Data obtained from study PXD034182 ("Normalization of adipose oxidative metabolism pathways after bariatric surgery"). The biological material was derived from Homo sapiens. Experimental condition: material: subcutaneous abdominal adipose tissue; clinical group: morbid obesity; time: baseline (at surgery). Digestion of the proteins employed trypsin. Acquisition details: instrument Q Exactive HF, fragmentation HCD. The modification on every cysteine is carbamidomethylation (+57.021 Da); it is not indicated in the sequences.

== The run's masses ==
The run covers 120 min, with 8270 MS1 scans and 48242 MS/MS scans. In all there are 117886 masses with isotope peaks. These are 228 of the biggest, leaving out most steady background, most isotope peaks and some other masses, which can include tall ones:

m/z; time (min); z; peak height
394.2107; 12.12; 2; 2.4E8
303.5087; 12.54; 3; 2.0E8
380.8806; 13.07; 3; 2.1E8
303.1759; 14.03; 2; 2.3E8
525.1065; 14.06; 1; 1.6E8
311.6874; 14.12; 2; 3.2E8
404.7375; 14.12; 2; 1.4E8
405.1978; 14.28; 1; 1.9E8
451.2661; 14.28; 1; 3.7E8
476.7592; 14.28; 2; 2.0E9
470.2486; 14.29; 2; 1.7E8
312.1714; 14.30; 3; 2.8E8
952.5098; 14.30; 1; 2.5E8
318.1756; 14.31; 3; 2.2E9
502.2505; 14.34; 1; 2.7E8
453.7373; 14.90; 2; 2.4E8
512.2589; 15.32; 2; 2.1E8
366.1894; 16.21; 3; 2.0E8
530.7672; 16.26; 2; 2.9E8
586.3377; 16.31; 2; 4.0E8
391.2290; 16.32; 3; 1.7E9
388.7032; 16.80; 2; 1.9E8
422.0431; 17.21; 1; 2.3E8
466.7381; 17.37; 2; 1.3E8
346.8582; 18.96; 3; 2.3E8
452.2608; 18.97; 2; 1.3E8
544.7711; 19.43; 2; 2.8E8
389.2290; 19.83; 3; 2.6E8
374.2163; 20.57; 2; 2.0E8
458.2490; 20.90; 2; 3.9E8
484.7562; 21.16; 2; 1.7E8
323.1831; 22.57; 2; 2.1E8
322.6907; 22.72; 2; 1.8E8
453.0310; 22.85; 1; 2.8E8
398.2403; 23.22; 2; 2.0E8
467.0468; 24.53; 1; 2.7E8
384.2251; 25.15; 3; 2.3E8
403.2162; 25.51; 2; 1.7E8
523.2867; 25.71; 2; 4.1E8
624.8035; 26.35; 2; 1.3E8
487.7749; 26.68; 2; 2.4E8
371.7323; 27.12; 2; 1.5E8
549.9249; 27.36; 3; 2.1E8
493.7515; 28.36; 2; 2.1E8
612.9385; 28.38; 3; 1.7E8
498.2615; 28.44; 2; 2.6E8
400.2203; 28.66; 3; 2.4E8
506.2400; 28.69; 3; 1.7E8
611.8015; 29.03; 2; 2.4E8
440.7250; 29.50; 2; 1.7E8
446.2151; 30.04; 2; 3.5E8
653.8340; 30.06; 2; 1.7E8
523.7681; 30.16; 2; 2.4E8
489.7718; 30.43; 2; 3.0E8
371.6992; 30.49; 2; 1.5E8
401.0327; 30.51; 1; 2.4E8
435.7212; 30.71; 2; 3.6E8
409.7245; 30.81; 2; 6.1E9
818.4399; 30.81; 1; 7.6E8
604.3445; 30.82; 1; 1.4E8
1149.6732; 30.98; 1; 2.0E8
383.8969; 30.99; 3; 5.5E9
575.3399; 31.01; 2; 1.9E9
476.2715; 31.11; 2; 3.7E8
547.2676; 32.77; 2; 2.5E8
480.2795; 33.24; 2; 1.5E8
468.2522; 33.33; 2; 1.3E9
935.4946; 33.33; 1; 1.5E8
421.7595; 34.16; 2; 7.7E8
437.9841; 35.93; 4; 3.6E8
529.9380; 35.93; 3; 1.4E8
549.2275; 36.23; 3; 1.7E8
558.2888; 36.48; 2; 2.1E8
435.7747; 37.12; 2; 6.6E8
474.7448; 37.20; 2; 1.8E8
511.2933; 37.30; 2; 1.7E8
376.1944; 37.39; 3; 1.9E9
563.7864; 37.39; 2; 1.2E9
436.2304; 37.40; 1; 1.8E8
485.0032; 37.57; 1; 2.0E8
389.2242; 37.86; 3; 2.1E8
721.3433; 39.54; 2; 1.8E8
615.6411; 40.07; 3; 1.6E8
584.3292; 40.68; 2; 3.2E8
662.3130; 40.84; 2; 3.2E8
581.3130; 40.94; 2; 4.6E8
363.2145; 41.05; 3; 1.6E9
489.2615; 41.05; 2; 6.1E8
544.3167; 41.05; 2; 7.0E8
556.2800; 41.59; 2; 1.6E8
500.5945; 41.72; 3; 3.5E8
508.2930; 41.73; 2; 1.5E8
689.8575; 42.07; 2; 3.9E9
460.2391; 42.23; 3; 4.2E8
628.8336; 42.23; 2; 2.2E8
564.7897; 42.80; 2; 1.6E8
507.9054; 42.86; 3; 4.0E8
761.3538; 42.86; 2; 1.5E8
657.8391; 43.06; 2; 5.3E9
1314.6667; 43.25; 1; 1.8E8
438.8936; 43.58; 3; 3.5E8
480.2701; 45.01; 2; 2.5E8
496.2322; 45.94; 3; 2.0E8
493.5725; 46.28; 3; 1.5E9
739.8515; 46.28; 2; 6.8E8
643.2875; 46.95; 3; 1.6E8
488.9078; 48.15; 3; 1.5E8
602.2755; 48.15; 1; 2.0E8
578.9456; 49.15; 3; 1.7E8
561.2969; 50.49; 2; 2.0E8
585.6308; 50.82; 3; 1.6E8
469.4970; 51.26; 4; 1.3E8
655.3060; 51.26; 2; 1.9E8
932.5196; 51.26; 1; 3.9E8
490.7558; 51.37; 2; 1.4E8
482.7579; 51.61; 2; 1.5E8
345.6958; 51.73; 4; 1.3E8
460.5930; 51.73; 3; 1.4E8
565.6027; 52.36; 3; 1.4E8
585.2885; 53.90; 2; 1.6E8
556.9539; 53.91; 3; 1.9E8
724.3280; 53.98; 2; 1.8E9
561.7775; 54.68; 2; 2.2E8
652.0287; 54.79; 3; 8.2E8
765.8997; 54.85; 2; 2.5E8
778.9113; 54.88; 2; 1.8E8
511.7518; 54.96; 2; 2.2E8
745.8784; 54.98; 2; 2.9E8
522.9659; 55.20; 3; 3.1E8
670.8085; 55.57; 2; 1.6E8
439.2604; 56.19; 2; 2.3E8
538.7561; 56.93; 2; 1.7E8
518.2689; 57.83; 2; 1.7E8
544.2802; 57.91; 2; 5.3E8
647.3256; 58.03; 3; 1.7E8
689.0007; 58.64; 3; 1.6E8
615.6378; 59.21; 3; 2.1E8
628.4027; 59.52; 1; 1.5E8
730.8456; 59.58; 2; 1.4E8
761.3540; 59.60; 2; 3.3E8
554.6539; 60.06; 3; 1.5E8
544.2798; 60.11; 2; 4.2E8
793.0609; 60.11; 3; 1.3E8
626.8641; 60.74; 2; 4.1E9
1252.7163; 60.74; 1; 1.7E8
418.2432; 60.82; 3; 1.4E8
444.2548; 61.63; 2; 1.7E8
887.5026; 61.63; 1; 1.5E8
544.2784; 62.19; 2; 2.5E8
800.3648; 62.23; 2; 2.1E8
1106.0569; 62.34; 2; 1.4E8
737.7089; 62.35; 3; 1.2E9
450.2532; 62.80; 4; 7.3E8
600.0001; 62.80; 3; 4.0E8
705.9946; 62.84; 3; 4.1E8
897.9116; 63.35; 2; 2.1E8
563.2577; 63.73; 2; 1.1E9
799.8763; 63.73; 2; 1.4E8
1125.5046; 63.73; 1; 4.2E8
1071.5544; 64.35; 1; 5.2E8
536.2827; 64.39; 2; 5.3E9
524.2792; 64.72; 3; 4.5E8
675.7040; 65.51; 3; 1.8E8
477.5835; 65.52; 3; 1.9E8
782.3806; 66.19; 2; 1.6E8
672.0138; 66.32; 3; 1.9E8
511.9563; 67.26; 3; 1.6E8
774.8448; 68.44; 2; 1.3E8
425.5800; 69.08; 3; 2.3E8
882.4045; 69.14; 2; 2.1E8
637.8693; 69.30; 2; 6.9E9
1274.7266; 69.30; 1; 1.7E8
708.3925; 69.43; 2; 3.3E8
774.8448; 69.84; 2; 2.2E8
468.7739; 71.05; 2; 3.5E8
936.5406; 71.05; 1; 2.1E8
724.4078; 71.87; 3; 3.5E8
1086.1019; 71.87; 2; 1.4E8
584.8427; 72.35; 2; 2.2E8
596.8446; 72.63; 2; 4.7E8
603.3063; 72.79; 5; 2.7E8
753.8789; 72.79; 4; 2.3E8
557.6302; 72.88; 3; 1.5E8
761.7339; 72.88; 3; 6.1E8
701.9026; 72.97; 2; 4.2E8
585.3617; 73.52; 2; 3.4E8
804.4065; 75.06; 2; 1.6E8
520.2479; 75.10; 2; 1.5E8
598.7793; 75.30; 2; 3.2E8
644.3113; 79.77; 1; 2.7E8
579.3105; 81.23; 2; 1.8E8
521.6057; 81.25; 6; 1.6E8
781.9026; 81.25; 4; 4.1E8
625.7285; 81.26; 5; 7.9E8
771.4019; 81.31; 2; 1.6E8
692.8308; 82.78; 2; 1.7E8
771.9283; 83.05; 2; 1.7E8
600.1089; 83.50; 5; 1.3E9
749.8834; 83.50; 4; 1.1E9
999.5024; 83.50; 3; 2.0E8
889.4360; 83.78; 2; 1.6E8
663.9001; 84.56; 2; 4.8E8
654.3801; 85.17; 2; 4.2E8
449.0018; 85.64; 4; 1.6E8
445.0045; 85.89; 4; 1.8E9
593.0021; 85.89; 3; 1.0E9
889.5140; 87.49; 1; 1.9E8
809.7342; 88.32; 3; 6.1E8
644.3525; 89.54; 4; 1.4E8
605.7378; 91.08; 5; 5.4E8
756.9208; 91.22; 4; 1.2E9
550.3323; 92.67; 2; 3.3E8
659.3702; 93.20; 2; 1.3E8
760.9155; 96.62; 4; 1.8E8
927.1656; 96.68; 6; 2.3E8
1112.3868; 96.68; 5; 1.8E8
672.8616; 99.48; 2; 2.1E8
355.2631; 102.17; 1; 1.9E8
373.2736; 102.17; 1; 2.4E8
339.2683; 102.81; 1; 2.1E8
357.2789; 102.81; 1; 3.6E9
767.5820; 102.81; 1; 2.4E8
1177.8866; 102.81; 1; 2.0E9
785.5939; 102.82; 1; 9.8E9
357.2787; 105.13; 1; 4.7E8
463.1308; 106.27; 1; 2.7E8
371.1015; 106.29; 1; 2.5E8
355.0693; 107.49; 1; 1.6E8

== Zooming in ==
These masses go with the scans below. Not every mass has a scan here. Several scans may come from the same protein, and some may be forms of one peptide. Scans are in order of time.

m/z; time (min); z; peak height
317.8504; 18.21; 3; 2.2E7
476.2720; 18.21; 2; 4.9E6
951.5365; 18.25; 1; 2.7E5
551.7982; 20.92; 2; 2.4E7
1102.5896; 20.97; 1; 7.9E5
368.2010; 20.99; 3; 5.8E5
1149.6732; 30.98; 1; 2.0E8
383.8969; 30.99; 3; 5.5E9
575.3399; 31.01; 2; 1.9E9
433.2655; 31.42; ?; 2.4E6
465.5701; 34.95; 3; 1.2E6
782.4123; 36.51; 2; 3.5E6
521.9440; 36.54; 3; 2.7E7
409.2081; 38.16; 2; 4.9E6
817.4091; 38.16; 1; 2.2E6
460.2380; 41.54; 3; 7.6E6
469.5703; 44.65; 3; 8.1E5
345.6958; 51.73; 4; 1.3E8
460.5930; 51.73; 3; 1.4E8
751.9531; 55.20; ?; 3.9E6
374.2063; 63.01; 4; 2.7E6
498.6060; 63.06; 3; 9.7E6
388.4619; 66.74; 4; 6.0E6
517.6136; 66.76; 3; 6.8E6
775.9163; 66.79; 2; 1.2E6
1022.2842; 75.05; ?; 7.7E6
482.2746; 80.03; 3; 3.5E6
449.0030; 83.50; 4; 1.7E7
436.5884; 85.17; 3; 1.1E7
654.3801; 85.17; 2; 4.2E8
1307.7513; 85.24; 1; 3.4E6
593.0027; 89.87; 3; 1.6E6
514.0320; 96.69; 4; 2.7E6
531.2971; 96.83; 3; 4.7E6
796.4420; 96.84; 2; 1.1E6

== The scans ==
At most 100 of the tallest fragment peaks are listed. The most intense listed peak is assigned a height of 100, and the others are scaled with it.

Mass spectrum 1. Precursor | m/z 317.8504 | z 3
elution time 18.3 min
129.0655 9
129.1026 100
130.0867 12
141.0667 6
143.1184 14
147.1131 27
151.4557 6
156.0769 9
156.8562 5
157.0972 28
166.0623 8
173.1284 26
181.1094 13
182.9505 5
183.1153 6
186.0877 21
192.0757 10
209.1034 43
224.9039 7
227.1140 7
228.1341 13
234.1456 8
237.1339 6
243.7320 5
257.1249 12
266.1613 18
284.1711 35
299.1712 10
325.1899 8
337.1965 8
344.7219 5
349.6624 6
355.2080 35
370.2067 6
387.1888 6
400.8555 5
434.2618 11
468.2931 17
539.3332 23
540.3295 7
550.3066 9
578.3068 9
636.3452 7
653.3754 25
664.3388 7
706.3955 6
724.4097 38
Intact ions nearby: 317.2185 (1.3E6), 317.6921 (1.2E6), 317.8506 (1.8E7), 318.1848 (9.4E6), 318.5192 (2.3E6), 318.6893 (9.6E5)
Possible peptides:
#1 AGVANALAHK 99%
From: Hemoglobin subunit beta (HBB, P68871) (or a close relative)
Assigned peaks: 129.0655 = b2 | 129.1026 = y1-H2O | 130.0867 = y1-NH3 | 147.1131 = y1 | 228.1341 = b3 | 257.1249 = internal ANA | 266.1613 = y2-H2O | 284.1711 = y2 | 299.1712 = b4 | 337.1965 = y3-H2O | 355.2080 = y3 | 370.2067 = internal ANAL | 468.2931 = y4 | 539.3332 = y5 | 636.3452 = y6-NH3 | 653.3754 = y6 | 724.4097 = y7

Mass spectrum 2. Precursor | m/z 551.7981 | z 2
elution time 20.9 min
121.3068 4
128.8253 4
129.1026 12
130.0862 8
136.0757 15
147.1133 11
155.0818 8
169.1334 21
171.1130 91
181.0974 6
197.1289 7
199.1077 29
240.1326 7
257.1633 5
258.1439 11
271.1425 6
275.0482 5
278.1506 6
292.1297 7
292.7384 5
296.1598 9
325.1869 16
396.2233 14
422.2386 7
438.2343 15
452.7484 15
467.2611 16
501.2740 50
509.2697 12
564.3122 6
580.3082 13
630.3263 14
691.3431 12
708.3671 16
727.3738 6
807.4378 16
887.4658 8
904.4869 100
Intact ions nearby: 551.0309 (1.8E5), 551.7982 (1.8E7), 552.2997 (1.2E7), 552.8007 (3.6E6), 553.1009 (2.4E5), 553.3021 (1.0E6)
Possible peptides:
#1 TPPVQAAYQK 99%
From: Hemoglobin subunit beta (HBB, P68871) (or a close relative)
Assigned peaks: 129.1026 = y1-H2O | 130.0862 = y1-NH3 | 136.0757 = Imm-Y | 147.1133 = y1 | 169.1334 = internal PV-CO | 171.1130 = a2 | 181.0974 = b2-H2O | 197.1289 = internal PV | 199.1077 = b2 | 258.1439 = y2-NH3 | 271.1425 = internal QAA | 278.1506 = b3-H2O | 292.1297 = internal YQ | 296.1598 = b3 | 325.1869 = internal PVQ | 396.2233 = internal PVQA | 422.2386 = internal PPVQ | 438.2343 = y3 | 452.7484 = y8²⁺ | 467.2611 = internal PVQAA | 501.2740 = y9²⁺ | 509.2697 = y4 | 564.3122 = internal PPVQAA | 580.3082 = y5 | 630.3263 = internal PVQAAY | 691.3431 = y6-NH3 | 708.3671 = y6 | 807.4378 = y7 | 887.4658 = y8-NH3 | 904.4869 = y8

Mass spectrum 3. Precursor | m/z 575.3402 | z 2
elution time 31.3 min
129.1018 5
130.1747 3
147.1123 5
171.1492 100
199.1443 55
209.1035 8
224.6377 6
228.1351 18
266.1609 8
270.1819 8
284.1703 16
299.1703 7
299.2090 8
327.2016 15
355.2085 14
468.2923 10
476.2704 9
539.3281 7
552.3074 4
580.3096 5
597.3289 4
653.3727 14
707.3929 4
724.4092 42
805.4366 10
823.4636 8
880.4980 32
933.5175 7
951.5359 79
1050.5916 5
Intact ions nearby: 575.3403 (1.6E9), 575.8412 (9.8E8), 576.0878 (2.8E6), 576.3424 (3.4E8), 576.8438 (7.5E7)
Against scan 1, this peptide measures about 198.14 Da heavier. The peaks in common include scan 1's y1, y2, y3, y4, y5, y6 and y7. Moved by the same mass: that scan's b2 to 327.2016 (b4 here).
Possible peptides:
#1 VVAGVANALAHK 99%
From: Hemoglobin subunit beta (HBB, P68871) (or a close relative)
Assigned peaks: 129.1018 = y1-H2O | 147.1123 = y1 | 171.1492 = a2 | 199.1443 = b2 | 209.1035 = internal AH | 228.1351 = internal VAG | 266.1609 = y2-H2O | 270.1819 = b3 | 284.1703 = y2 | 299.1703 = internal NAL | 299.2090 = a4 | 327.2016 = b4 | 355.2085 = y3 | 468.2923 = y4 | 476.2704 = y10²⁺ | 539.3281 = y5 | 653.3727 = y6 | 724.4092 = y7 | 880.4980 = y9 | 951.5359 = y10

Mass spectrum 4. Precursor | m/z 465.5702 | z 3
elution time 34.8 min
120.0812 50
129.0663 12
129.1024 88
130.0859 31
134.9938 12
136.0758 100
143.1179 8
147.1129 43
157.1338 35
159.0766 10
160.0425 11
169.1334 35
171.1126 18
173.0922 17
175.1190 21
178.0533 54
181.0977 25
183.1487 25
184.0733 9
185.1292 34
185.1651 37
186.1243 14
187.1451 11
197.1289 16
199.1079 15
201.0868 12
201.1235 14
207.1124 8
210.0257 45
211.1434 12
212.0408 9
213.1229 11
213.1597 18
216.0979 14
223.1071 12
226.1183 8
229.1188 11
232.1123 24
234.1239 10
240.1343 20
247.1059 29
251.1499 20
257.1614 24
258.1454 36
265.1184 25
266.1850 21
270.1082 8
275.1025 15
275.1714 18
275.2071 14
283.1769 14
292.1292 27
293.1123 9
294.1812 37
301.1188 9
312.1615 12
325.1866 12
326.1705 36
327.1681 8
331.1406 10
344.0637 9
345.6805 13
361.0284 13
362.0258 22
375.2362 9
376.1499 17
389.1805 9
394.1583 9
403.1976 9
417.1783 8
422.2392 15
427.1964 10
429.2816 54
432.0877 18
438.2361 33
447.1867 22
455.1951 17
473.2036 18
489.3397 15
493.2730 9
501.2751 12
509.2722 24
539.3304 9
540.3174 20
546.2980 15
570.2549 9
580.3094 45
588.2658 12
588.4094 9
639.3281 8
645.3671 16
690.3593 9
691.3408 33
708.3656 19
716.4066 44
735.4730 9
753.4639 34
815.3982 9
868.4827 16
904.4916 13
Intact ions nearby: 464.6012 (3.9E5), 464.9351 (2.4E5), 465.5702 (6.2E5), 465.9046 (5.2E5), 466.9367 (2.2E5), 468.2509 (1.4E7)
Possible peptides: no confident match

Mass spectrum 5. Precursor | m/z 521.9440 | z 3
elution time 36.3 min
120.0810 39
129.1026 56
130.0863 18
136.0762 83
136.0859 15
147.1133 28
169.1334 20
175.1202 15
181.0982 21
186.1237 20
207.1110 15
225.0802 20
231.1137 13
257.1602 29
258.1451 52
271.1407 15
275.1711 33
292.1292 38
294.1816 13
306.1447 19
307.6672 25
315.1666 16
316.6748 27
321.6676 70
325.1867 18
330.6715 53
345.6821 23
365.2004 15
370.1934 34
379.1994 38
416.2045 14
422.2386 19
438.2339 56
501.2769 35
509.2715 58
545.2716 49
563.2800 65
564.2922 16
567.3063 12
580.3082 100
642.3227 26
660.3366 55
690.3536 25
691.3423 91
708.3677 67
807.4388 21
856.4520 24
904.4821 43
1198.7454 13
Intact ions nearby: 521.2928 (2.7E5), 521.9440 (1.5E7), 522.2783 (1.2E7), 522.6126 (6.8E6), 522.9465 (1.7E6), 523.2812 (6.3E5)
Relative to scan 2, this peptide measures about 461.23 Da heavier. Shared peaks include scan 2's y1, y3, y4, y5, y6, y7, y8 and y9²⁺. Moved by the same mass: that scan's b2 to 660.3366 (b6 here).
Possible peptides:
#1 GKEFTPPVQAAYQK 99%
From: Hemoglobin subunit beta (HBB, P68871) (or a close relative)
Assigned peaks: 120.0810 = Imm-F | 129.1026 = y1-H2O | 130.0863 = y1-NH3 | 136.0762 = Imm-Y | 147.1133 = y1 | 186.1237 = b2 | 257.1602 = y2-H2O | 258.1451 = y2-NH3 | 271.1407 = internal QAA | 275.1711 = y2 | 292.1292 = internal YQ | 294.1816 = internal PPV | 306.1447 = internal AAY | 315.1666 = b3 | 321.6676 = b6-H2O²⁺ | 325.1867 = internal PVQ | 330.6715 = b6²⁺ | 370.1934 = b7-H2O²⁺ | 379.1994 = b7²⁺ | 422.2386 = internal PPVQ | 438.2339 = y3 | 501.2769 = y9²⁺ | 509.2715 = y4 | 545.2716 = b5-H2O | 563.2800 = b5 | 580.3082 = y5 | 642.3227 = b6-H2O | 660.3366 = b6 | 691.3423 = y6-NH3 | 708.3677 = y6 | 807.4388 = y7 | 856.4520 = b8 | 904.4821 = y8

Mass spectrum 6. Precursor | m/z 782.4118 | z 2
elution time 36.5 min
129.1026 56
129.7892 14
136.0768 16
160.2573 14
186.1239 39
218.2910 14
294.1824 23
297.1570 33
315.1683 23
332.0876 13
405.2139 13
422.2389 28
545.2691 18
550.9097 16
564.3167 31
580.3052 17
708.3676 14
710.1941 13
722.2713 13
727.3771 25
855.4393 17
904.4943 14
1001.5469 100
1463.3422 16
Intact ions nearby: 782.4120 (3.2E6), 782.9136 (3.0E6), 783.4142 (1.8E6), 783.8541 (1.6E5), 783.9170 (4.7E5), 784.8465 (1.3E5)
The same neutral mass as scan 5, in a different charge state and at about the same time. Recurring here: that scan's b2, b3, y5, y6 and y8.
Possible peptides:
#1 GKEFTPPVQAAYQK 90%
From: Hemoglobin subunit beta (HBB, P68871) (or a close relative)
Assigned peaks: 129.1026 = y1-H2O | 136.0768 = Imm-Y | 186.1239 = b2 | 294.1824 = internal PPV | 297.1570 = b3-H2O | 315.1683 = b3 | 405.2139 = internal KEF | 422.2389 = internal PPVQ | 545.2691 = b5-H2O | 564.3167 = internal PPVQAA | 580.3052 = y5 | 708.3676 = y6 | 904.4943 = y8 | 1001.5469 = y9

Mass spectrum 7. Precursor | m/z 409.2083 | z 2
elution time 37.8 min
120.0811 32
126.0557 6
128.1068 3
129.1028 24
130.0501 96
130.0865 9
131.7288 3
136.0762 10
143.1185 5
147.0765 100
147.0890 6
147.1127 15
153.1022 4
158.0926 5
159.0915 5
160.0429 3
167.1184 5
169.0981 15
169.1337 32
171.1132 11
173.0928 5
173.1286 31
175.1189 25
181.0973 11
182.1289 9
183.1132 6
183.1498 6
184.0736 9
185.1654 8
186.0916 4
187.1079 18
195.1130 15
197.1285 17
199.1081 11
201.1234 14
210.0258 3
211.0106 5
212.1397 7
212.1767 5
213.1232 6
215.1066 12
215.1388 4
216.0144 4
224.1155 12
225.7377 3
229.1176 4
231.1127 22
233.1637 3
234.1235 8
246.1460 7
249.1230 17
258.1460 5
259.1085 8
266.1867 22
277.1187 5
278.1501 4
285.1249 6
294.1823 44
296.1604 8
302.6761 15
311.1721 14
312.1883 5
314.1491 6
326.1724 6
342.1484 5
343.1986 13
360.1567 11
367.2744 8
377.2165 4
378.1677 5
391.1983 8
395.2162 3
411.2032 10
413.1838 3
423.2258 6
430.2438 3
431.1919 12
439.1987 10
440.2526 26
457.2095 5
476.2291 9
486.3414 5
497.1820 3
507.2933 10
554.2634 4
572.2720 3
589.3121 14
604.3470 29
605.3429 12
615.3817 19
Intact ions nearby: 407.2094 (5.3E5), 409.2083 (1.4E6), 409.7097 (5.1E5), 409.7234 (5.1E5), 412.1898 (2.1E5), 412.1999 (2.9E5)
Possible peptides:
#1 EFTPPVQ 95%
From: Hemoglobin subunit beta (HBB, P68871) (or a close relative)
Assigned peaks: 120.0811 = Imm-F | 130.0501 = y1-NH3 | 147.0765 = y1 | 229.1176 = y2-NH3 | 246.1460 = y2 | 249.1230 = a2 | 259.1085 = b2-H2O | 277.1187 = b2 | 278.1501 = internal TPP-H2O | 294.1823 = internal PPV | 296.1604 = internal TPP | 326.1724 = y3-NH3 | 343.1986 = y3 | 360.1567 = b3-H2O | 378.1677 = b3 | 423.2258 = y4-NH3 | 440.2526 = y4 | 457.2095 = b4-H2O | 554.2634 = b5-H2O | 572.2720 = b5

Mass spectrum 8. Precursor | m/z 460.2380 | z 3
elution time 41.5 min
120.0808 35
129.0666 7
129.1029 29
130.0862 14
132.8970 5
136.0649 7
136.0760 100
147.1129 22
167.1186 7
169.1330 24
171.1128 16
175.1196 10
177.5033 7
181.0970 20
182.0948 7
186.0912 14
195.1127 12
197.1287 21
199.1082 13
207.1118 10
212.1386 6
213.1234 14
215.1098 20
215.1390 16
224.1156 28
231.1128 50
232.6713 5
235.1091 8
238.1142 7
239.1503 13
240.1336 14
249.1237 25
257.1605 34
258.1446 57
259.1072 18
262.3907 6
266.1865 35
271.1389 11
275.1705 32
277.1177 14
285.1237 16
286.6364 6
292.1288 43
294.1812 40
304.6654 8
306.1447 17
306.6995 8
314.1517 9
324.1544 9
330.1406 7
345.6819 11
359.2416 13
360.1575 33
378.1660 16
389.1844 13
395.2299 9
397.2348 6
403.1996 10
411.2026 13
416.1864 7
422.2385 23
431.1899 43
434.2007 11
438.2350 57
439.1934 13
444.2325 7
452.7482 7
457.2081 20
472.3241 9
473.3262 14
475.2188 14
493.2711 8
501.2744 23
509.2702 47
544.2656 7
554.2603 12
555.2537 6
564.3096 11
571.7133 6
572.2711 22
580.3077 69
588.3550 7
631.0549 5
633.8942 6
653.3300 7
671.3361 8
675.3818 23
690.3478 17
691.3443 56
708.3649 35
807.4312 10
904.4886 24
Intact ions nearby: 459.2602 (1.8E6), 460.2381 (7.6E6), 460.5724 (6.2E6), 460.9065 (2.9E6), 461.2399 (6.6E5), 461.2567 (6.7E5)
Against scan 6, the neutral mass is about 185.12 Da lighter. Recurring here: scan 6's y5, y6 and y8.
Possible peptides:
#1 EFTPPVQAAYQK 99%
From: Hemoglobin subunit beta (HBB, P68871) (or a close relative)
Assigned peaks: 120.0808 = Imm-F | 129.1029 = y1-H2O | 130.0862 = y1-NH3 | 136.0760 = Imm-Y | 147.1129 = y1 | 167.1186 = internal PP-CO | 169.1330 = internal PV-CO | 171.1128 = internal TP-CO | 181.0970 = internal TP-H2O | 195.1127 = internal PP | 197.1287 = internal PV | 199.1082 = internal TP | 207.1118 = internal AY-CO | 235.1091 = internal AY | 249.1237 = a2 | 257.1605 = y2-H2O | 258.1446 = y2-NH3 | 259.1072 = b2-H2O | 271.1389 = internal QAA | 275.1705 = y2 | 277.1177 = b2 | 292.1288 = internal YQ | 294.1812 = internal PPV | 306.1447 = internal AAY | 360.1575 = b3-H2O | 378.1660 = b3 | 395.2299 = internal TPPV | 422.2385 = internal PPVQ | 434.2007 = internal QAAY | 438.2350 = y3 | 444.2325 = y8-NH3²⁺ | 452.7482 = y8²⁺ | 457.2081 = b4-H2O | 475.2188 = b4 | 501.2744 = y9²⁺ | 509.2702 = y4 | 554.2603 = b5-H2O | 564.3096 = internal PPVQAA | 572.2711 = b5 | 580.3077 = y5 | 653.3300 = b6-H2O | 671.3361 = b6 | 691.3443 = y6-NH3 | 708.3649 = y6 | 807.4312 = y7 | 904.4886 = y8

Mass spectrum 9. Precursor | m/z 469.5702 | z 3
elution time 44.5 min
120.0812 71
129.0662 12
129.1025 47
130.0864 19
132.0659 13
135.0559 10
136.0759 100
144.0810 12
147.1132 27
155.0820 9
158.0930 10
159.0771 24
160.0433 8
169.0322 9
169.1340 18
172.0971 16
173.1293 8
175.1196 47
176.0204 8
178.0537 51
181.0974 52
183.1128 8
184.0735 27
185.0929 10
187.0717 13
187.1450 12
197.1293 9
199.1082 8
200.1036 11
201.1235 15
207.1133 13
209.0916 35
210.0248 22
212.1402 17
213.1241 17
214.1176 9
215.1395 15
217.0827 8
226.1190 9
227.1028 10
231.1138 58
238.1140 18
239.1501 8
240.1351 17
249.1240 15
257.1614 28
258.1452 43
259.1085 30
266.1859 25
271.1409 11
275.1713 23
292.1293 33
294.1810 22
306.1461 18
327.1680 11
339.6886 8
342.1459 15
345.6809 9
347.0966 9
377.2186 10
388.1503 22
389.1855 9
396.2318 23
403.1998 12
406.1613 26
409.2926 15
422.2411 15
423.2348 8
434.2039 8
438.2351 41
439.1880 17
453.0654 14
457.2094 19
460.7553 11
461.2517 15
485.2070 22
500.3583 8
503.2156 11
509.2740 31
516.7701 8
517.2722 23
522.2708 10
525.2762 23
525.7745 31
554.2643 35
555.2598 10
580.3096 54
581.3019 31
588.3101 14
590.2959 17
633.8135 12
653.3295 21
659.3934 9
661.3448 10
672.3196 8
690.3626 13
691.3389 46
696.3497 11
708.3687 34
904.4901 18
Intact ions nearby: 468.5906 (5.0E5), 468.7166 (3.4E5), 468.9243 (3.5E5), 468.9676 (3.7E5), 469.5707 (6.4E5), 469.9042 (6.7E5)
Relative to scan 8, this peptide measures about 28.00 Da heavier. Shared peaks include scan 8's y1, y2, y3, y4, y5, y6 and y8. Moved by the same mass: that scan's b3 to 406.1613, b4 to 503.2156.
Possible peptides:
#1 EFT[Formyl]PPVQAAYQK 75%
#2 [Formyl]-EFTPPVQAAYQK 10%
The site of the modification is ambiguous.
From: Hemoglobin subunit beta (HBB, P68871) (or a close relative)
Assigned peaks for the leading candidate: 120.0812 = Imm-F | 129.1025 = y1-H2O | 130.0864 = y1-NH3 | 136.0759 = Imm-Y | 147.1132 = y1 | 249.1240 = a2 | 257.1614 = y2-H2O | 258.1452 = y2-NH3 | 259.1085 = b2-H2O | 271.1409 = internal QAA | 275.1713 = y2 | 294.1810 = internal PPV | 306.1461 = internal AAY | 388.1503 = b3-H2O | 406.1613 = b3 | 422.2411 = internal PPVQ | 434.2039 = internal QAAY | 438.2351 = y3 | 485.2070 = b4-H2O | 503.2156 = b4 | 509.2740 = y4 | 580.3096 = y5 | 691.3389 = y6-NH3 | 708.3687 = y6 | 904.4901 = y8

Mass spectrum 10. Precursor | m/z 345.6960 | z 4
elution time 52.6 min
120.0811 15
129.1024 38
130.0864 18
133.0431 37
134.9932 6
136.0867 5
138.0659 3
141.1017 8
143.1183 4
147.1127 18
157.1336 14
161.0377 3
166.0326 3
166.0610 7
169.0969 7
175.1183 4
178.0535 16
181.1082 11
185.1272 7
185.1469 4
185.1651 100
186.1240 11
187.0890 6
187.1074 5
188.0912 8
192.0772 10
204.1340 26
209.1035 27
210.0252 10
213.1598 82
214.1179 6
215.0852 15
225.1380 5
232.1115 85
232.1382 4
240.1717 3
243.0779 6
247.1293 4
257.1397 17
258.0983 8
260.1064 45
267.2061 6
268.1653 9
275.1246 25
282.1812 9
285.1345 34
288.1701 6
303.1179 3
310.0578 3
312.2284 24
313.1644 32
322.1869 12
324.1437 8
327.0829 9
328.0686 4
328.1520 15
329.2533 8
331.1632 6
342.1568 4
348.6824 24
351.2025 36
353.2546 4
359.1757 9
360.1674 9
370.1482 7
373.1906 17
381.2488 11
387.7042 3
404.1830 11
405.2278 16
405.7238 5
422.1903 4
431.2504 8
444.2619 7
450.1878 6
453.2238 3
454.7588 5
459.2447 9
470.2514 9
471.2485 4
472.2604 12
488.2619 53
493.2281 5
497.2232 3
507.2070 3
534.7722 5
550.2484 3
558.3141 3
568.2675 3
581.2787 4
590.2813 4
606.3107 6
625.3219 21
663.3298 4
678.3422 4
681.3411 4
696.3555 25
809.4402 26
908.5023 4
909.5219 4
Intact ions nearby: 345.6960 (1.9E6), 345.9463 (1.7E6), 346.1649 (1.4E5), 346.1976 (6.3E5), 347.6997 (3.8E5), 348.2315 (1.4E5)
Possible peptides:
#1 VLVCVLAHHFGK 99%
From: Hemoglobin subunit beta (HBB, P68871) (or a close relative)
Assigned peaks: 120.0811 = Imm-F | 129.1024 = y1-H2O | 130.0864 = y1-NH3 | 133.0431 = Imm-C(cam) | 147.1127 = y1 | 157.1336 = internal LA-CO | 181.1082 = internal AH-CO | 185.1272 = internal LA | 185.1651 = a2 | 186.1240 = y2-H2O | 187.1074 = y2-NH3 | 204.1340 = y2 | 209.1035 = internal AH | 213.1598 = b2 | 232.1115 = internal VC-CO | 247.1293 = internal HH-CO | 257.1397 = internal HF-CO | 260.1064 = internal VC | 275.1246 = internal HH | 285.1345 = internal HF | 312.2284 = b3 | 313.1644 = y5²⁺ | 322.1869 = internal LAH | 342.1568 = internal HFG | 348.6824 = y6²⁺ | 351.2025 = y3 | 359.1757 = internal VCV | 373.1906 = internal LVC | 405.2278 = y7²⁺ | 422.1903 = internal HHF | 444.2619 = a4 | 454.7588 = y8²⁺ | 459.2447 = internal LAHH | 470.2514 = y4-H2O | 472.2604 = b4 | 488.2619 = y4 | 493.2281 = internal AHHF | 534.7722 = y9²⁺ | 625.3219 = y5 | 696.3555 = y6 | 809.4402 = y7 | 908.5023 = y8

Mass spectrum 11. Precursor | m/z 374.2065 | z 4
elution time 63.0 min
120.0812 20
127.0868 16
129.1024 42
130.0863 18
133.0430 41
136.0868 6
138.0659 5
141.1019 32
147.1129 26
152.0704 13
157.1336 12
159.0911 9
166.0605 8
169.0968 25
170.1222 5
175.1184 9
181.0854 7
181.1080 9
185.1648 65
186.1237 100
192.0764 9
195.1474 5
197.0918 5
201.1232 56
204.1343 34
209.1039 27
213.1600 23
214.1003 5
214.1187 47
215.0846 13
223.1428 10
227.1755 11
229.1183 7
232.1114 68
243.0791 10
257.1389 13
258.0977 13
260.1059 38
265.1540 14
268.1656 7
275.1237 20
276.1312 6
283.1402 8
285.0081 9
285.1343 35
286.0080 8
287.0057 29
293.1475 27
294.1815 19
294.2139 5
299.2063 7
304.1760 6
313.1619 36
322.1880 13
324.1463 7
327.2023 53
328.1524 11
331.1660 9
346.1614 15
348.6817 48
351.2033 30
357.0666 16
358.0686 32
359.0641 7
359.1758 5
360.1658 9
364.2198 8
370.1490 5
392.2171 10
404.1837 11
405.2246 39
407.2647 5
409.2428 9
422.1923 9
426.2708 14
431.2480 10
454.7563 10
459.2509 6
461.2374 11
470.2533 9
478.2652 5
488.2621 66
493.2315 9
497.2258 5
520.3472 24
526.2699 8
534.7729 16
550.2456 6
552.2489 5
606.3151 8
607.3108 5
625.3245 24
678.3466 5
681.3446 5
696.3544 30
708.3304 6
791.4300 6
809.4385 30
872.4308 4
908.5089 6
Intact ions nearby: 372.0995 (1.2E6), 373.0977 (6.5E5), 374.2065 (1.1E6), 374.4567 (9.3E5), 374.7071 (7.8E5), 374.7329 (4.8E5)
Relative to scan 10, the neutral mass is about 114.04 Da heavier. Recurring here: scan 10's y5²⁺, y6, y6²⁺, y7, y7²⁺, y8, y8²⁺ and y9²⁺. Moved by the same mass: that scan's b2 to 327.2023 (b3 here), b3 to 426.2708 (b4 here).
Possible peptides:
#1 NVLVCVLAHHFGK 99%
From: Hemoglobin subunit beta (HBB, P68871) (or a close relative)
Assigned peaks: 120.0812 = Imm-F | 129.1024 = y1-H2O | 130.0863 = y1-NH3 | 133.0430 = Imm-C(cam) | 147.1129 = y1 | 186.1237 = a2 | 197.0918 = b2-NH3 | 204.1343 = y2 | 214.1187 = b2 | 299.2063 = a3 | 313.1619 = y5²⁺ | 322.1880 = internal LAH | 327.2023 = b3 | 346.1614 = internal AHH | 348.6817 = y6²⁺ | 351.2033 = y3 | 359.1758 = internal VCV | 405.2246 = y7²⁺ | 409.2428 = b4-NH3 | 422.1923 = internal HHF | 426.2708 = b4 | 454.7563 = y8²⁺ | 470.2533 = y4-H2O | 488.2621 = y4 | 493.2315 = internal AHHF | 534.7729 = y9²⁺ | 625.3245 = y5 | 696.3544 = y6 | 809.4385 = y7 | 908.5089 = y8

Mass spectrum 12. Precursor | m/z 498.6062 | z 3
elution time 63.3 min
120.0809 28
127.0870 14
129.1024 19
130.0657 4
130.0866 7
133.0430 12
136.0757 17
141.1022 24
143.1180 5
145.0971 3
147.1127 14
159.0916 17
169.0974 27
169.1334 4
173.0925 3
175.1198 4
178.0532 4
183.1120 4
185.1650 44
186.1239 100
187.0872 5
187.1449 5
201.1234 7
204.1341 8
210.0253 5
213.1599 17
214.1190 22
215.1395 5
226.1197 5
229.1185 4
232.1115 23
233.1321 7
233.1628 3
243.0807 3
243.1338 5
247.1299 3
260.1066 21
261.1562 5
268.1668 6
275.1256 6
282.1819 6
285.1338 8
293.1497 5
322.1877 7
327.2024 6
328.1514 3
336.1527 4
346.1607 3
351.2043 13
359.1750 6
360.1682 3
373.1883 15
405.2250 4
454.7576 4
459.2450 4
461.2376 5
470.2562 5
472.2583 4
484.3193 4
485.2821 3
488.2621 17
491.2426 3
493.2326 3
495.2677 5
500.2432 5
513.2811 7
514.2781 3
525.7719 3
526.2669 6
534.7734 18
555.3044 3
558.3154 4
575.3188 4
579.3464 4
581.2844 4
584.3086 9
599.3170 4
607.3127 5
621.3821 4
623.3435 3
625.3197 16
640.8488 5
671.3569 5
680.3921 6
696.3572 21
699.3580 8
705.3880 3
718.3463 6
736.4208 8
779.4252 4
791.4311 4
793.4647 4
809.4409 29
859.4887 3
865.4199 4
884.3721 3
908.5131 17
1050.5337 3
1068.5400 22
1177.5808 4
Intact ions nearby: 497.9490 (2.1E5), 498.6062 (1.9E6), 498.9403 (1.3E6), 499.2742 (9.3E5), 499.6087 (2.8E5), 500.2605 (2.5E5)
The same neutral mass as scan 11, at another charge and at about the same time. Recurring here: that scan's y4, y5, y6, y7, y7²⁺, y8, y8²⁺ and y9²⁺.
Possible peptides:
#1 NVLVCVLAHHFGK 99%
From: Hemoglobin subunit beta (HBB, P68871) (or a close relative)
Assigned peaks: 120.0809 = Imm-F | 129.1024 = y1-H2O | 130.0866 = y1-NH3 | 133.0430 = Imm-C(cam) | 147.1127 = y1 | 185.1650 = internal VL-CO | 186.1239 = a2 | 204.1341 = y2 | 213.1599 = internal VL | 214.1190 = b2 | 232.1115 = internal VC-CO | 247.1299 = internal HH-CO | 260.1066 = internal VC | 275.1256 = internal HH | 285.1338 = internal HF | 322.1877 = internal LAH | 327.2024 = b3 | 346.1607 = internal AHH | 351.2043 = y3 | 359.1750 = internal VCV | 373.1883 = internal LVC | 405.2250 = y7²⁺ | 454.7576 = y8²⁺ | 459.2450 = internal LAHH | 472.2583 = internal VLVC | 488.2621 = y4 | 493.2326 = internal AHHF | 495.2677 = b9-NH3²⁺ | 534.7734 = y9²⁺ | 584.3086 = y10²⁺ | 625.3197 = y5 | 640.8488 = y11²⁺ | 696.3572 = y6 | 809.4409 = y7 | 908.5131 = y8 | 1068.5400 = y9

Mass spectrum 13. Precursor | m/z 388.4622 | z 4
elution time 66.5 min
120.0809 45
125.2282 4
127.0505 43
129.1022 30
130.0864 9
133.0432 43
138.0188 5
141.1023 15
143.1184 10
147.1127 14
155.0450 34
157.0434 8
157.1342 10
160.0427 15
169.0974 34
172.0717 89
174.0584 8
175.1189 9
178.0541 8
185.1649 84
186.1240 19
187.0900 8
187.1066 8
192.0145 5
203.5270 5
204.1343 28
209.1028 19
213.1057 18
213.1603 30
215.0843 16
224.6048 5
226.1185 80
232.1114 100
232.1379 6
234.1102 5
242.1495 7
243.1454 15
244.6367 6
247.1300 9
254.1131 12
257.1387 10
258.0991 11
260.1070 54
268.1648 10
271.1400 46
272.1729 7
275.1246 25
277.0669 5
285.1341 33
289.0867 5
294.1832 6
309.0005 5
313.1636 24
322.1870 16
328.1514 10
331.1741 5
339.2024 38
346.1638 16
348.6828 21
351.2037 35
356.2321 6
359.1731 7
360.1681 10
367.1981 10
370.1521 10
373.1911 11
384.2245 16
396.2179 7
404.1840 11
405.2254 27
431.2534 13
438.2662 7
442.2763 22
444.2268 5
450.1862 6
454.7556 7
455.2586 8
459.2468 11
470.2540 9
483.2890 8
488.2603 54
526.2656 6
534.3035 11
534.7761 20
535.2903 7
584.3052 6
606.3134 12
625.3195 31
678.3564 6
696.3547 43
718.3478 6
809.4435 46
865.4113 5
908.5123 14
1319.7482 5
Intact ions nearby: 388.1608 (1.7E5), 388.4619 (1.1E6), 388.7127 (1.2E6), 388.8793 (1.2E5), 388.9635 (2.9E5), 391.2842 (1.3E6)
Compared with scan 11, the neutral mass is about 57.02 Da heavier. Shared peaks include scan 11's y5²⁺, y6, y6²⁺, y7, y7²⁺, y8, y8²⁺ and y9²⁺. Shifted by that mass: scan 11's b2 to 271.1400 (b3 here), b3 to 384.2245 (b4 here), b4 to 483.2890 (b5 here).
Possible peptides:
#1 GNVLVCVLAHHFGK 99%
From: Hemoglobin subunit beta (HBB, P68871) (or a close relative)
Assigned peaks: 120.0809 = Imm-F | 129.1022 = y1-H2O | 130.0864 = y1-NH3 | 133.0432 = Imm-C(cam) | 147.1127 = y1 | 155.0450 = b2-NH3 | 172.0717 = b2 | 186.1240 = y2-H2O | 187.1066 = y2-NH3 | 204.1343 = y2 | 243.1454 = a3 | 244.6367 = y4²⁺ | 254.1131 = b3-NH3 | 271.1400 = b3 | 313.1636 = y5²⁺ | 322.1870 = internal LAH | 346.1638 = internal AHH | 348.6828 = y6²⁺ | 351.2037 = y3 | 356.2321 = a4 | 359.1731 = internal VCV | 367.1981 = b4-NH3 | 373.1911 = internal LVC | 384.2245 = b4 | 405.2254 = y7²⁺ | 444.2268 = internal CVLA | 454.7556 = y8²⁺ | 455.2586 = y8²⁺ isotope | 459.2468 = internal LAHH | 470.2540 = y4-H2O | 483.2890 = b5 | 488.2603 = y4 | 526.2656 = y9-NH3²⁺ | 534.7761 = y9²⁺ | 584.3052 = y10²⁺ | 625.3195 = y5 | 696.3547 = y6 | 809.4435 = y7 | 908.5123 = y8

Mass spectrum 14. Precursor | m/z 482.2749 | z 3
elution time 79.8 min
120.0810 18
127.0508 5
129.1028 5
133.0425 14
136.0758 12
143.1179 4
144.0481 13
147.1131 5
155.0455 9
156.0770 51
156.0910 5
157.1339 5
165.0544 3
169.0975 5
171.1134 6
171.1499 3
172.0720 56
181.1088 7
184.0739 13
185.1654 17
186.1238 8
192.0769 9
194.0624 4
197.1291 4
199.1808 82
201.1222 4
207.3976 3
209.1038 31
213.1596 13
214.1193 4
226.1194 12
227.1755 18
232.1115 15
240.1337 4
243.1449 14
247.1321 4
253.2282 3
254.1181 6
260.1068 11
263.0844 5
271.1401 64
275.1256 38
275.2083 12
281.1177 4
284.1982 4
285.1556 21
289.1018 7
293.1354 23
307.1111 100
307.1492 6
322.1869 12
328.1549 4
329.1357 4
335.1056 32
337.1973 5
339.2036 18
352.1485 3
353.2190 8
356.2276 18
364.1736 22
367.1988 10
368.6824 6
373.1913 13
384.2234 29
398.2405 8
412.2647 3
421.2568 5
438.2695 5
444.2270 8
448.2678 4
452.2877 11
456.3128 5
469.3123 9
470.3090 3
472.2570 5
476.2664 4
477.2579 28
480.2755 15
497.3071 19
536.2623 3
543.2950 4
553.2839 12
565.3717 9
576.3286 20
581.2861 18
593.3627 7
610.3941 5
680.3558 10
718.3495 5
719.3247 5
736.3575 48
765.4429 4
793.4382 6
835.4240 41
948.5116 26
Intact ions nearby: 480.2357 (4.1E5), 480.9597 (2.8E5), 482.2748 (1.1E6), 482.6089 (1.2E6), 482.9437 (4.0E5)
Possible peptides:
#1 LLGNVLVCVLAHH 99%
From: Hemoglobin subunit beta (HBB, P68871) (or a close relative)
Assigned peaks: 133.0425 = Imm-C(cam) | 156.0770 = y1 | 199.1808 = a2 | 227.1755 = b2 | 271.1401 = internal GNV | 275.1256 = y2-H2O | 284.1982 = b3 | 285.1556 = internal LGN | 293.1354 = y2 | 322.1869 = internal LAH | 364.1736 = y3 | 368.6824 = y6²⁺ | 373.1913 = internal LVC | 384.2234 = internal LGNV | 398.2405 = b4 | 421.2568 = internal VLAH | 444.2270 = internal CVLA | 469.3123 = a5 | 472.2570 = internal VLVC | 477.2579 = y4 | 497.3071 = b5 | 576.3286 = y5 | 593.3627 = b6-NH3 | 610.3941 = b6 | 736.3575 = y6 | 835.4240 = y7 | 948.5116 = y8

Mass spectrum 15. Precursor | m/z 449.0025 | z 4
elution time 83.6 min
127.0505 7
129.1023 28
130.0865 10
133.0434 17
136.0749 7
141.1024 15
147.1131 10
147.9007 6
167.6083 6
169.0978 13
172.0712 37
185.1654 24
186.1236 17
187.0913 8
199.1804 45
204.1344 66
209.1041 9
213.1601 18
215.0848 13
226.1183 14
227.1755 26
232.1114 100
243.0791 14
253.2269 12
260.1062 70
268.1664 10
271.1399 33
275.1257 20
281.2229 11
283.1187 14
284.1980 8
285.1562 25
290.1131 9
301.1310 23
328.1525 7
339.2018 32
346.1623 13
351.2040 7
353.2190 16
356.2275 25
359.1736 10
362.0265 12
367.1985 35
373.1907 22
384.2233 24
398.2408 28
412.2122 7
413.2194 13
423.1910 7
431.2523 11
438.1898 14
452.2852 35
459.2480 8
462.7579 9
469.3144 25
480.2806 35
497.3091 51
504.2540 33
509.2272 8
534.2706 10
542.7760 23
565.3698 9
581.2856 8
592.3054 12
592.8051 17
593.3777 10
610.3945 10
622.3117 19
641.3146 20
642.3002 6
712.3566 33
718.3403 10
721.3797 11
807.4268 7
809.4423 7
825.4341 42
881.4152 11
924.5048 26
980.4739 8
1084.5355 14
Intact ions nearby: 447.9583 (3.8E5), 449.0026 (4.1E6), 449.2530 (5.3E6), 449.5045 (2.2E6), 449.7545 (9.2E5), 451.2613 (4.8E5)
Against scan 13, the neutral mass is about 242.16 Da heavier. Shared peaks include scan 13's y1, y2 and y3.
Possible peptides:
#1 LLGNVLVCVLAHH[Oxidation]FGK 70%
From: Hemoglobin subunit beta (HBB, P68871) (or a close relative), if the peptide is right
Assigned peaks: 129.1023 = y1-H2O | 130.0865 = y1-NH3 | 133.0434 = Imm-C(cam) | 147.1131 = y1 | 186.1236 = y2-H2O | 199.1804 = a2 | 204.1344 = y2 | 227.1755 = b2 | 271.1399 = internal GNV | 284.1980 = b3 | 285.1562 = internal LGN | 351.2040 = y3 | 359.1736 = internal VCV | 373.1907 = internal LVC | 384.2233 = internal LGNV | 398.2408 = b4 | 413.2194 = y7²⁺ | 438.1898 = internal HH[Oxidation]F | 462.7579 = y8²⁺ | 469.3144 = a5 | 480.2806 = b5-NH3 | 497.3091 = b5 | 504.2540 = y4 | 509.2272 = internal AHH[Oxidation]F | 542.7760 = y9²⁺ | 592.3054 = y10²⁺ | 592.8051 = y10²⁺ isotope | 610.3945 = b6 | 641.3146 = y5 | 712.3566 = y6 | 825.4341 = y7 | 924.5048 = y8 | 1084.5355 = y9

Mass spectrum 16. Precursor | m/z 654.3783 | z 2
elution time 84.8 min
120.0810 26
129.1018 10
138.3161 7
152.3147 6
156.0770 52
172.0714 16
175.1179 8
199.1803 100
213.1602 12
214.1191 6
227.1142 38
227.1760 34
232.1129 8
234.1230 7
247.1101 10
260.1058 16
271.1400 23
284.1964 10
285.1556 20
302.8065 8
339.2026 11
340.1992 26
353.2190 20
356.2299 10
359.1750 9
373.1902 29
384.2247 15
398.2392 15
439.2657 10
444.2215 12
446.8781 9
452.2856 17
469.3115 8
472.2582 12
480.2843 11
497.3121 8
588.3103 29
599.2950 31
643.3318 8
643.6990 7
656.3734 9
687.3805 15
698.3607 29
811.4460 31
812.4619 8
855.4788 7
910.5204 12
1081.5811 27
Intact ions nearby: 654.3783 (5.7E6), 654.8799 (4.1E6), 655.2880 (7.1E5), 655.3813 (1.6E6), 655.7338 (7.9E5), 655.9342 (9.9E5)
Against scan 14, the neutral mass is about 137.06 Da lighter. The peaks in common include that scan's b2, b3, b4, b5 and y1. Shifted by that mass: that scan's y3 to 227.1142 (y2 here), y4 to 340.1992 (y3 here), y5 to 439.2657 (y4 here), y6 to 599.2950 (y5 here), y7 to 698.3607 (y6 here).
Possible peptides:
#1 LLGNVLVCVLAH 99%
From: Hemoglobin subunit beta (HBB, P68871) (or a close relative)
Assigned peaks: 156.0770 = y1 | 172.0714 = internal GN | 199.1803 = a2 | 213.1602 = internal VL | 214.1191 = internal NV | 227.1142 = y2 | 227.1760 = b2 | 232.1129 = internal VC-CO | 260.1058 = internal VC | 271.1400 = internal GNV | 284.1964 = b3 | 285.1556 = internal LGN | 340.1992 = y3 | 359.1750 = internal VCV | 373.1902 = internal LVC | 384.2247 = internal LGNV | 398.2392 = b4 | 439.2657 = y4 | 469.3115 = a5 | 472.2582 = internal VLVC | 480.2843 = b5-NH3 | 497.3121 = b5 | 599.2950 = y5 | 698.3607 = y6 | 811.4460 = y7 | 910.5204 = y8 | 1081.5811 = y10

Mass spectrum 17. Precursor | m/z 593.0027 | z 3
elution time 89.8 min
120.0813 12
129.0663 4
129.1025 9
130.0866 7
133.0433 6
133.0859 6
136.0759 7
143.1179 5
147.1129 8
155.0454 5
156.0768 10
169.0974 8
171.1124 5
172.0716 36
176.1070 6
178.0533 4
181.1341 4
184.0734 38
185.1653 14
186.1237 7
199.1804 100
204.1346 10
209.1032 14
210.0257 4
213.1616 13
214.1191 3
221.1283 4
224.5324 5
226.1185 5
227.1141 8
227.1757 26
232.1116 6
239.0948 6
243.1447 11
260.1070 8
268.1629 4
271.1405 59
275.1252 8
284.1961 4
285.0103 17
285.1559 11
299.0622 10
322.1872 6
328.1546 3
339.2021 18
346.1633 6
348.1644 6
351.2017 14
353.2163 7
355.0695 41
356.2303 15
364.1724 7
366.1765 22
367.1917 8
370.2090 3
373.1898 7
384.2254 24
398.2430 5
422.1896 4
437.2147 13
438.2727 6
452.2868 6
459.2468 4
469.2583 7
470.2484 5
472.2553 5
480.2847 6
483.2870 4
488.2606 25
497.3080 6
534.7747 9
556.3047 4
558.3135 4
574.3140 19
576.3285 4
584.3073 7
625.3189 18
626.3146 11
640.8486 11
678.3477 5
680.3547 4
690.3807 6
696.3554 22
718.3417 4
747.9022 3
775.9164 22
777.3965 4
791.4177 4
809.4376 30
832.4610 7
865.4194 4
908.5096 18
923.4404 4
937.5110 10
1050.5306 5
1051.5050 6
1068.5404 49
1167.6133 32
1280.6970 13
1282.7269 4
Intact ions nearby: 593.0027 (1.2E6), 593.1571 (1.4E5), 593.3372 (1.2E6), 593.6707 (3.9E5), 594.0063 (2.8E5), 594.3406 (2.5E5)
Relative to scan 13, the neutral mass is about 226.17 Da heavier. The peaks in common include that scan's y3, y4, y5, y6, y7, y8, y9²⁺ and y10²⁺. Shifted by that mass: that scan's b2 to 398.2430 (b4 here), b3 to 497.3080 (b5 here).
Possible peptides:
#1 LLGNVLVCVLAHHFGK 99%
From: Hemoglobin subunit beta (HBB, P68871) (or a close relative)
Assigned peaks: 120.0813 = Imm-F | 129.1025 = y1-H2O | 130.0866 = y1-NH3 | 133.0433 = Imm-C(cam) | 143.1179 = internal LG-CO | 147.1129 = y1 | 171.1124 = internal LG | 172.0716 = internal GN | 176.1070 = y3²⁺ | 185.1653 = internal VL-CO | 186.1237 = y2-H2O | 199.1804 = a2 | 204.1346 = y2 | 209.1032 = internal AH | 213.1616 = internal VL | 214.1191 = internal NV | 227.1757 = b2 | 232.1116 = internal VC-CO | 260.1070 = internal VC | 271.1405 = internal GNV | 275.1252 = internal HH | 284.1961 = b3 | 285.1559 = internal LGN | 322.1872 = internal LAH | 346.1633 = internal AHH | 351.2017 = y3 | 373.1898 = internal LVC | 384.2254 = internal LGNV | 398.2430 = b4 | 459.2468 = internal LAHH | 470.2484 = y4-H2O | 472.2553 = internal VLVC | 480.2847 = b5-NH3 | 488.2606 = y4 | 497.3080 = b5 | 534.7747 = y9²⁺ | 584.3073 = y10²⁺ | 625.3189 = y5 | 640.8486 = y11²⁺ | 690.3807 = y12²⁺ | 696.3554 = y6 | 775.9164 = y14²⁺ | 809.4376 = y7 | 832.4610 = y15²⁺ | 908.5096 = y8 | 1051.5050 = y9-NH3 | 1068.5404 = y9 | 1167.6133 = y10 | 1280.6970 = y11

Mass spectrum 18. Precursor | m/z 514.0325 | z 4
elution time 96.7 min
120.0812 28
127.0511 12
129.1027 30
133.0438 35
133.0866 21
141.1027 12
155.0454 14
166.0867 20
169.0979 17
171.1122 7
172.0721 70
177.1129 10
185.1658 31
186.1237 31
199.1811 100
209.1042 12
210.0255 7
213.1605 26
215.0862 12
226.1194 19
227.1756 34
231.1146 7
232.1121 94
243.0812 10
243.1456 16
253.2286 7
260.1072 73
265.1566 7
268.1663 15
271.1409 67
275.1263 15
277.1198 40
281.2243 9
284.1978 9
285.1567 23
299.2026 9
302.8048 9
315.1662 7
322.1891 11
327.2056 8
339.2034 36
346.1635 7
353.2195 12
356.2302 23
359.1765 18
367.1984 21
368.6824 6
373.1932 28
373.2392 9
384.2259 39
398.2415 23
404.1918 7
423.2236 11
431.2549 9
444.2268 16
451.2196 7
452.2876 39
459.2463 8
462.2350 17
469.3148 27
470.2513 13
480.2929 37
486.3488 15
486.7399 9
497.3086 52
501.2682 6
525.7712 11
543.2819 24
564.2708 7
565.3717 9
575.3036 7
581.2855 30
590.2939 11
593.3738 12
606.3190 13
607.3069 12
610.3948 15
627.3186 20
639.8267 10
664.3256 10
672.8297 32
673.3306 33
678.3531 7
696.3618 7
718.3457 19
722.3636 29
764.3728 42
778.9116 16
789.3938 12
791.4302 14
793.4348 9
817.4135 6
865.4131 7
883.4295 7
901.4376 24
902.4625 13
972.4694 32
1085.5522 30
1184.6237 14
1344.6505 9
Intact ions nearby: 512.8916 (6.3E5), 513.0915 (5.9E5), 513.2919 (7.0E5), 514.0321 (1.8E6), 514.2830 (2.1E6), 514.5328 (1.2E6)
Against scan 17, the neutral mass is about 276.11 Da heavier. Shared peaks include scan 17's b2, b3, b4 and b5. Moved by the same mass: that scan's y1 to 423.2236 (y3 here), y3 to 627.3186 (y5 here), y4 to 764.3728 (y6 here), y5 to 901.4376 (y7 here), y6 to 972.4694 (y8 here).
Possible peptides:
#1 LLGNVLVCVLAHHFGKEF 99%
From: Hemoglobin subunit beta (HBB, P68871) (or a close relative)
Assigned peaks: 120.0812 = Imm-F | 133.0438 = Imm-C(cam) | 166.0867 = y1 | 199.1811 = a2 | 227.1756 = b2 | 232.1121 = y4-NH3²⁺ | 271.1409 = internal GNV | 277.1198 = y2-H2O | 284.1978 = b3 | 285.1567 = internal LGN | 315.1662 = internal GKE | 322.1891 = internal LAH | 327.2056 = internal NVL | 346.1635 = internal AHH | 359.1765 = internal VCV | 373.1932 = internal LVC | 384.2259 = internal LGNV | 398.2415 = b4 | 423.2236 = y3 | 444.2268 = internal CVLA | 451.2196 = y7²⁺ | 459.2463 = internal LAHH | 462.2350 = y4-H2O | 469.3148 = a5 | 470.2513 = internal HFGK | 486.7399 = y8²⁺ | 497.3086 = b5 | 543.2819 = y9²⁺ | 593.3738 = b6-NH3 | 610.3948 = b6 | 627.3186 = y5 | 664.3256 = y11-NH3²⁺ | 672.8297 = y11²⁺ | 673.3306 = y11²⁺ isotope | 722.3636 = y12²⁺ | 764.3728 = y6 | 778.9116 = y13²⁺ | 883.4295 = y7-H2O | 901.4376 = y7 | 972.4694 = y8 | 1085.5522 = y9 | 1184.6237 = y10 | 1344.6505 = y11

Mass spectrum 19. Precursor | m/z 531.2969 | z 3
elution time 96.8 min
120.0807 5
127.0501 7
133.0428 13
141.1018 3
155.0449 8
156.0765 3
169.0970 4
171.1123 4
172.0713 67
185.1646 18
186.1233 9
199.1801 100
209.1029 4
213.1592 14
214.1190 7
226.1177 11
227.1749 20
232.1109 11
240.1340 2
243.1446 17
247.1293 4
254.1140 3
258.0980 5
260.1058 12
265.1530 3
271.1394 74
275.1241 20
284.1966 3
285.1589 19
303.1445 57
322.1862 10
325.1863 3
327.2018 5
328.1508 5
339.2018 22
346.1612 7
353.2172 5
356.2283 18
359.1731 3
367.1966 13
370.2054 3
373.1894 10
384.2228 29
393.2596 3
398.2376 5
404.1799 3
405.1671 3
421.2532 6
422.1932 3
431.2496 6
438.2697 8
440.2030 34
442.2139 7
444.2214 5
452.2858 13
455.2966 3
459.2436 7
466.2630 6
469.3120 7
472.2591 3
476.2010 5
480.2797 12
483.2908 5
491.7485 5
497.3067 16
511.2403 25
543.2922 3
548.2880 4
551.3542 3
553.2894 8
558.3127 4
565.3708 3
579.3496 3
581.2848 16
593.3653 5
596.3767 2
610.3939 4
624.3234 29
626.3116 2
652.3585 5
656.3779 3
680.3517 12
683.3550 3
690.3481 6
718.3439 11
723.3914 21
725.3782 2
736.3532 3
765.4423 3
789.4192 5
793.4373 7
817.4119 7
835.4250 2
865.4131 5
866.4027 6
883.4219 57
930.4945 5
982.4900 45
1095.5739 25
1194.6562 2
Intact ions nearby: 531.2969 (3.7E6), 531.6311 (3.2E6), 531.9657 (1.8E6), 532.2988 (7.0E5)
Relative to scan 14, the neutral mass is about 147.07 Da heavier. Shared peaks include that scan's b2, b3, b4, b5 and b6. Moved by the same mass: scan 14's y1 to 303.1445 (y2 here), y2 to 440.2030 (y3 here), y3 to 511.2403 (y4 here), y4 to 624.3234 (y5 here), y5 to 723.3914 (y6 here).
Possible peptides:
#1 LLGNVLVCVLAHHF 99%
From: Hemoglobin subunit beta (HBB, P68871) (or a close relative)
Assigned peaks: 120.0807 = Imm-F | 133.0428 = Imm-C(cam) | 171.1123 = internal LG | 172.0713 = internal GN | 185.1646 = internal VL-CO | 186.1233 = internal NV-CO | 199.1801 = a2 | 209.1029 = internal AH | 213.1592 = internal VL | 214.1190 = internal NV | 227.1749 = b2 | 232.1109 = internal VC-CO | 247.1293 = internal HH-CO | 260.1058 = internal VC | 271.1394 = internal GNV | 275.1241 = internal HH | 284.1966 = b3 | 303.1445 = y2 | 322.1862 = internal LAH | 327.2018 = internal NVL | 346.1612 = internal AHH | 359.1731 = internal VCV | 373.1894 = internal LVC | 384.2228 = internal LGNV | 398.2376 = b4 | 421.2532 = internal VLAH | 422.1932 = y3-H2O | 440.2030 = y3 | 442.2139 = y7²⁺ | 459.2436 = internal LAHH | 469.3120 = a5 | 472.2591 = internal VLVC | 480.2797 = b5-NH3 | 491.7485 = y8²⁺ | 497.3067 = b5 | 511.2403 = y4 | 548.2880 = y9²⁺ | 593.3653 = b6-NH3 | 610.3939 = b6 | 624.3234 = y5 | 683.3550 = y12²⁺ | 723.3914 = y6 | 883.4219 = y7 | 982.4900 = y8 | 1095.5739 = y9

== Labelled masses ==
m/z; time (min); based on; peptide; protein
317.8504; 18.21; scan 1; AGVANALAHK; HBB (or a close relative)
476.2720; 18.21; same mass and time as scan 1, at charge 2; AGVANALAHK; HBB (or a close relative)
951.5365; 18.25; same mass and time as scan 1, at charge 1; AGVANALAHK; HBB (or a close relative)
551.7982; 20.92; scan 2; TPPVQAAYQK; HBB (or a close relative)
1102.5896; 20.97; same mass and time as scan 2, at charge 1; TPPVQAAYQK; HBB (or a close relative)
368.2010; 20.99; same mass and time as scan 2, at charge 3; TPPVQAAYQK; HBB (or a close relative)
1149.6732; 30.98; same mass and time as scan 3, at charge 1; VVAGVANALAHK; HBB (or a close relative)
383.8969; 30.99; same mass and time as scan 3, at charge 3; VVAGVANALAHK; HBB (or a close relative)
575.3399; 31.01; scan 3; VVAGVANALAHK; HBB (or a close relative)
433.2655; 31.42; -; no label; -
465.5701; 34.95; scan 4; no label; -
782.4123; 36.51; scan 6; GKEFTPPVQAAYQK; HBB (or a close relative)
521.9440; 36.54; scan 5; GKEFTPPVQAAYQK; HBB (or a close relative)
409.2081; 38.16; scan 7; EFTPPVQ; HBB (or a close relative)
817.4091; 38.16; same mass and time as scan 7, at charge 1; EFTPPVQ; HBB (or a close relative)
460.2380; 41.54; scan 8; EFTPPVQAAYQK; HBB (or a close relative)
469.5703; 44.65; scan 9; EFT[Formyl]PPVQAAYQK (site uncertain); HBB (or a close relative)
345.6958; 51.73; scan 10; VLVCVLAHHFGK; HBB (or a close relative)
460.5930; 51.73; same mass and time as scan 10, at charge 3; VLVCVLAHHFGK; HBB (or a close relative)
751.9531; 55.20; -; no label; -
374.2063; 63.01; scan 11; NVLVCVLAHHFGK; HBB (or a close relative)
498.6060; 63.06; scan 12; NVLVCVLAHHFGK; HBB (or a close relative)
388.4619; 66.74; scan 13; GNVLVCVLAHHFGK; HBB (or a close relative)
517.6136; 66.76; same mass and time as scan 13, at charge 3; GNVLVCVLAHHFGK; HBB (or a close relative)
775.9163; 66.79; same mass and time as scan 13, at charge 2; GNVLVCVLAHHFGK; HBB (or a close relative)
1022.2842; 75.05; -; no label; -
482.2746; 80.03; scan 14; LLGNVLVCVLAHH; HBB (or a close relative)
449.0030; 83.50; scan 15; LLGNVLVCVLAHH[Oxidation]FGK (uncertain); HBB (or a close relative), if the peptide is right
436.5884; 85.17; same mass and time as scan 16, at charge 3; LLGNVLVCVLAH; HBB (or a close relative)
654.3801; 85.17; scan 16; LLGNVLVCVLAH; HBB (or a close relative)
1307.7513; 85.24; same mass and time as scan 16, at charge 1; LLGNVLVCVLAH; HBB (or a close relative)
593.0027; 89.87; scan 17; LLGNVLVCVLAHHFGK; HBB (or a close relative)
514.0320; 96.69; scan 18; LLGNVLVCVLAHHFGKEF; HBB (or a close relative)
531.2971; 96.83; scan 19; LLGNVLVCVLAHHF; HBB (or a close relative)
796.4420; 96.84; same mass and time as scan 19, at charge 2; LLGNVLVCVLAHHF; HBB (or a close relative)

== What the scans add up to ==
- Scans 1, 2, 3, 5, 6, 7, 8, 9, 10, 11, 12, 13, 14, 16, 17, 18 and 19: 14 peptides of Hemoglobin subunit beta (HBB, P68871). These scans cover residues 106-145 of its 147 residues. 2 of the peptides could also come from a close relative. Scan 15 may belong here too.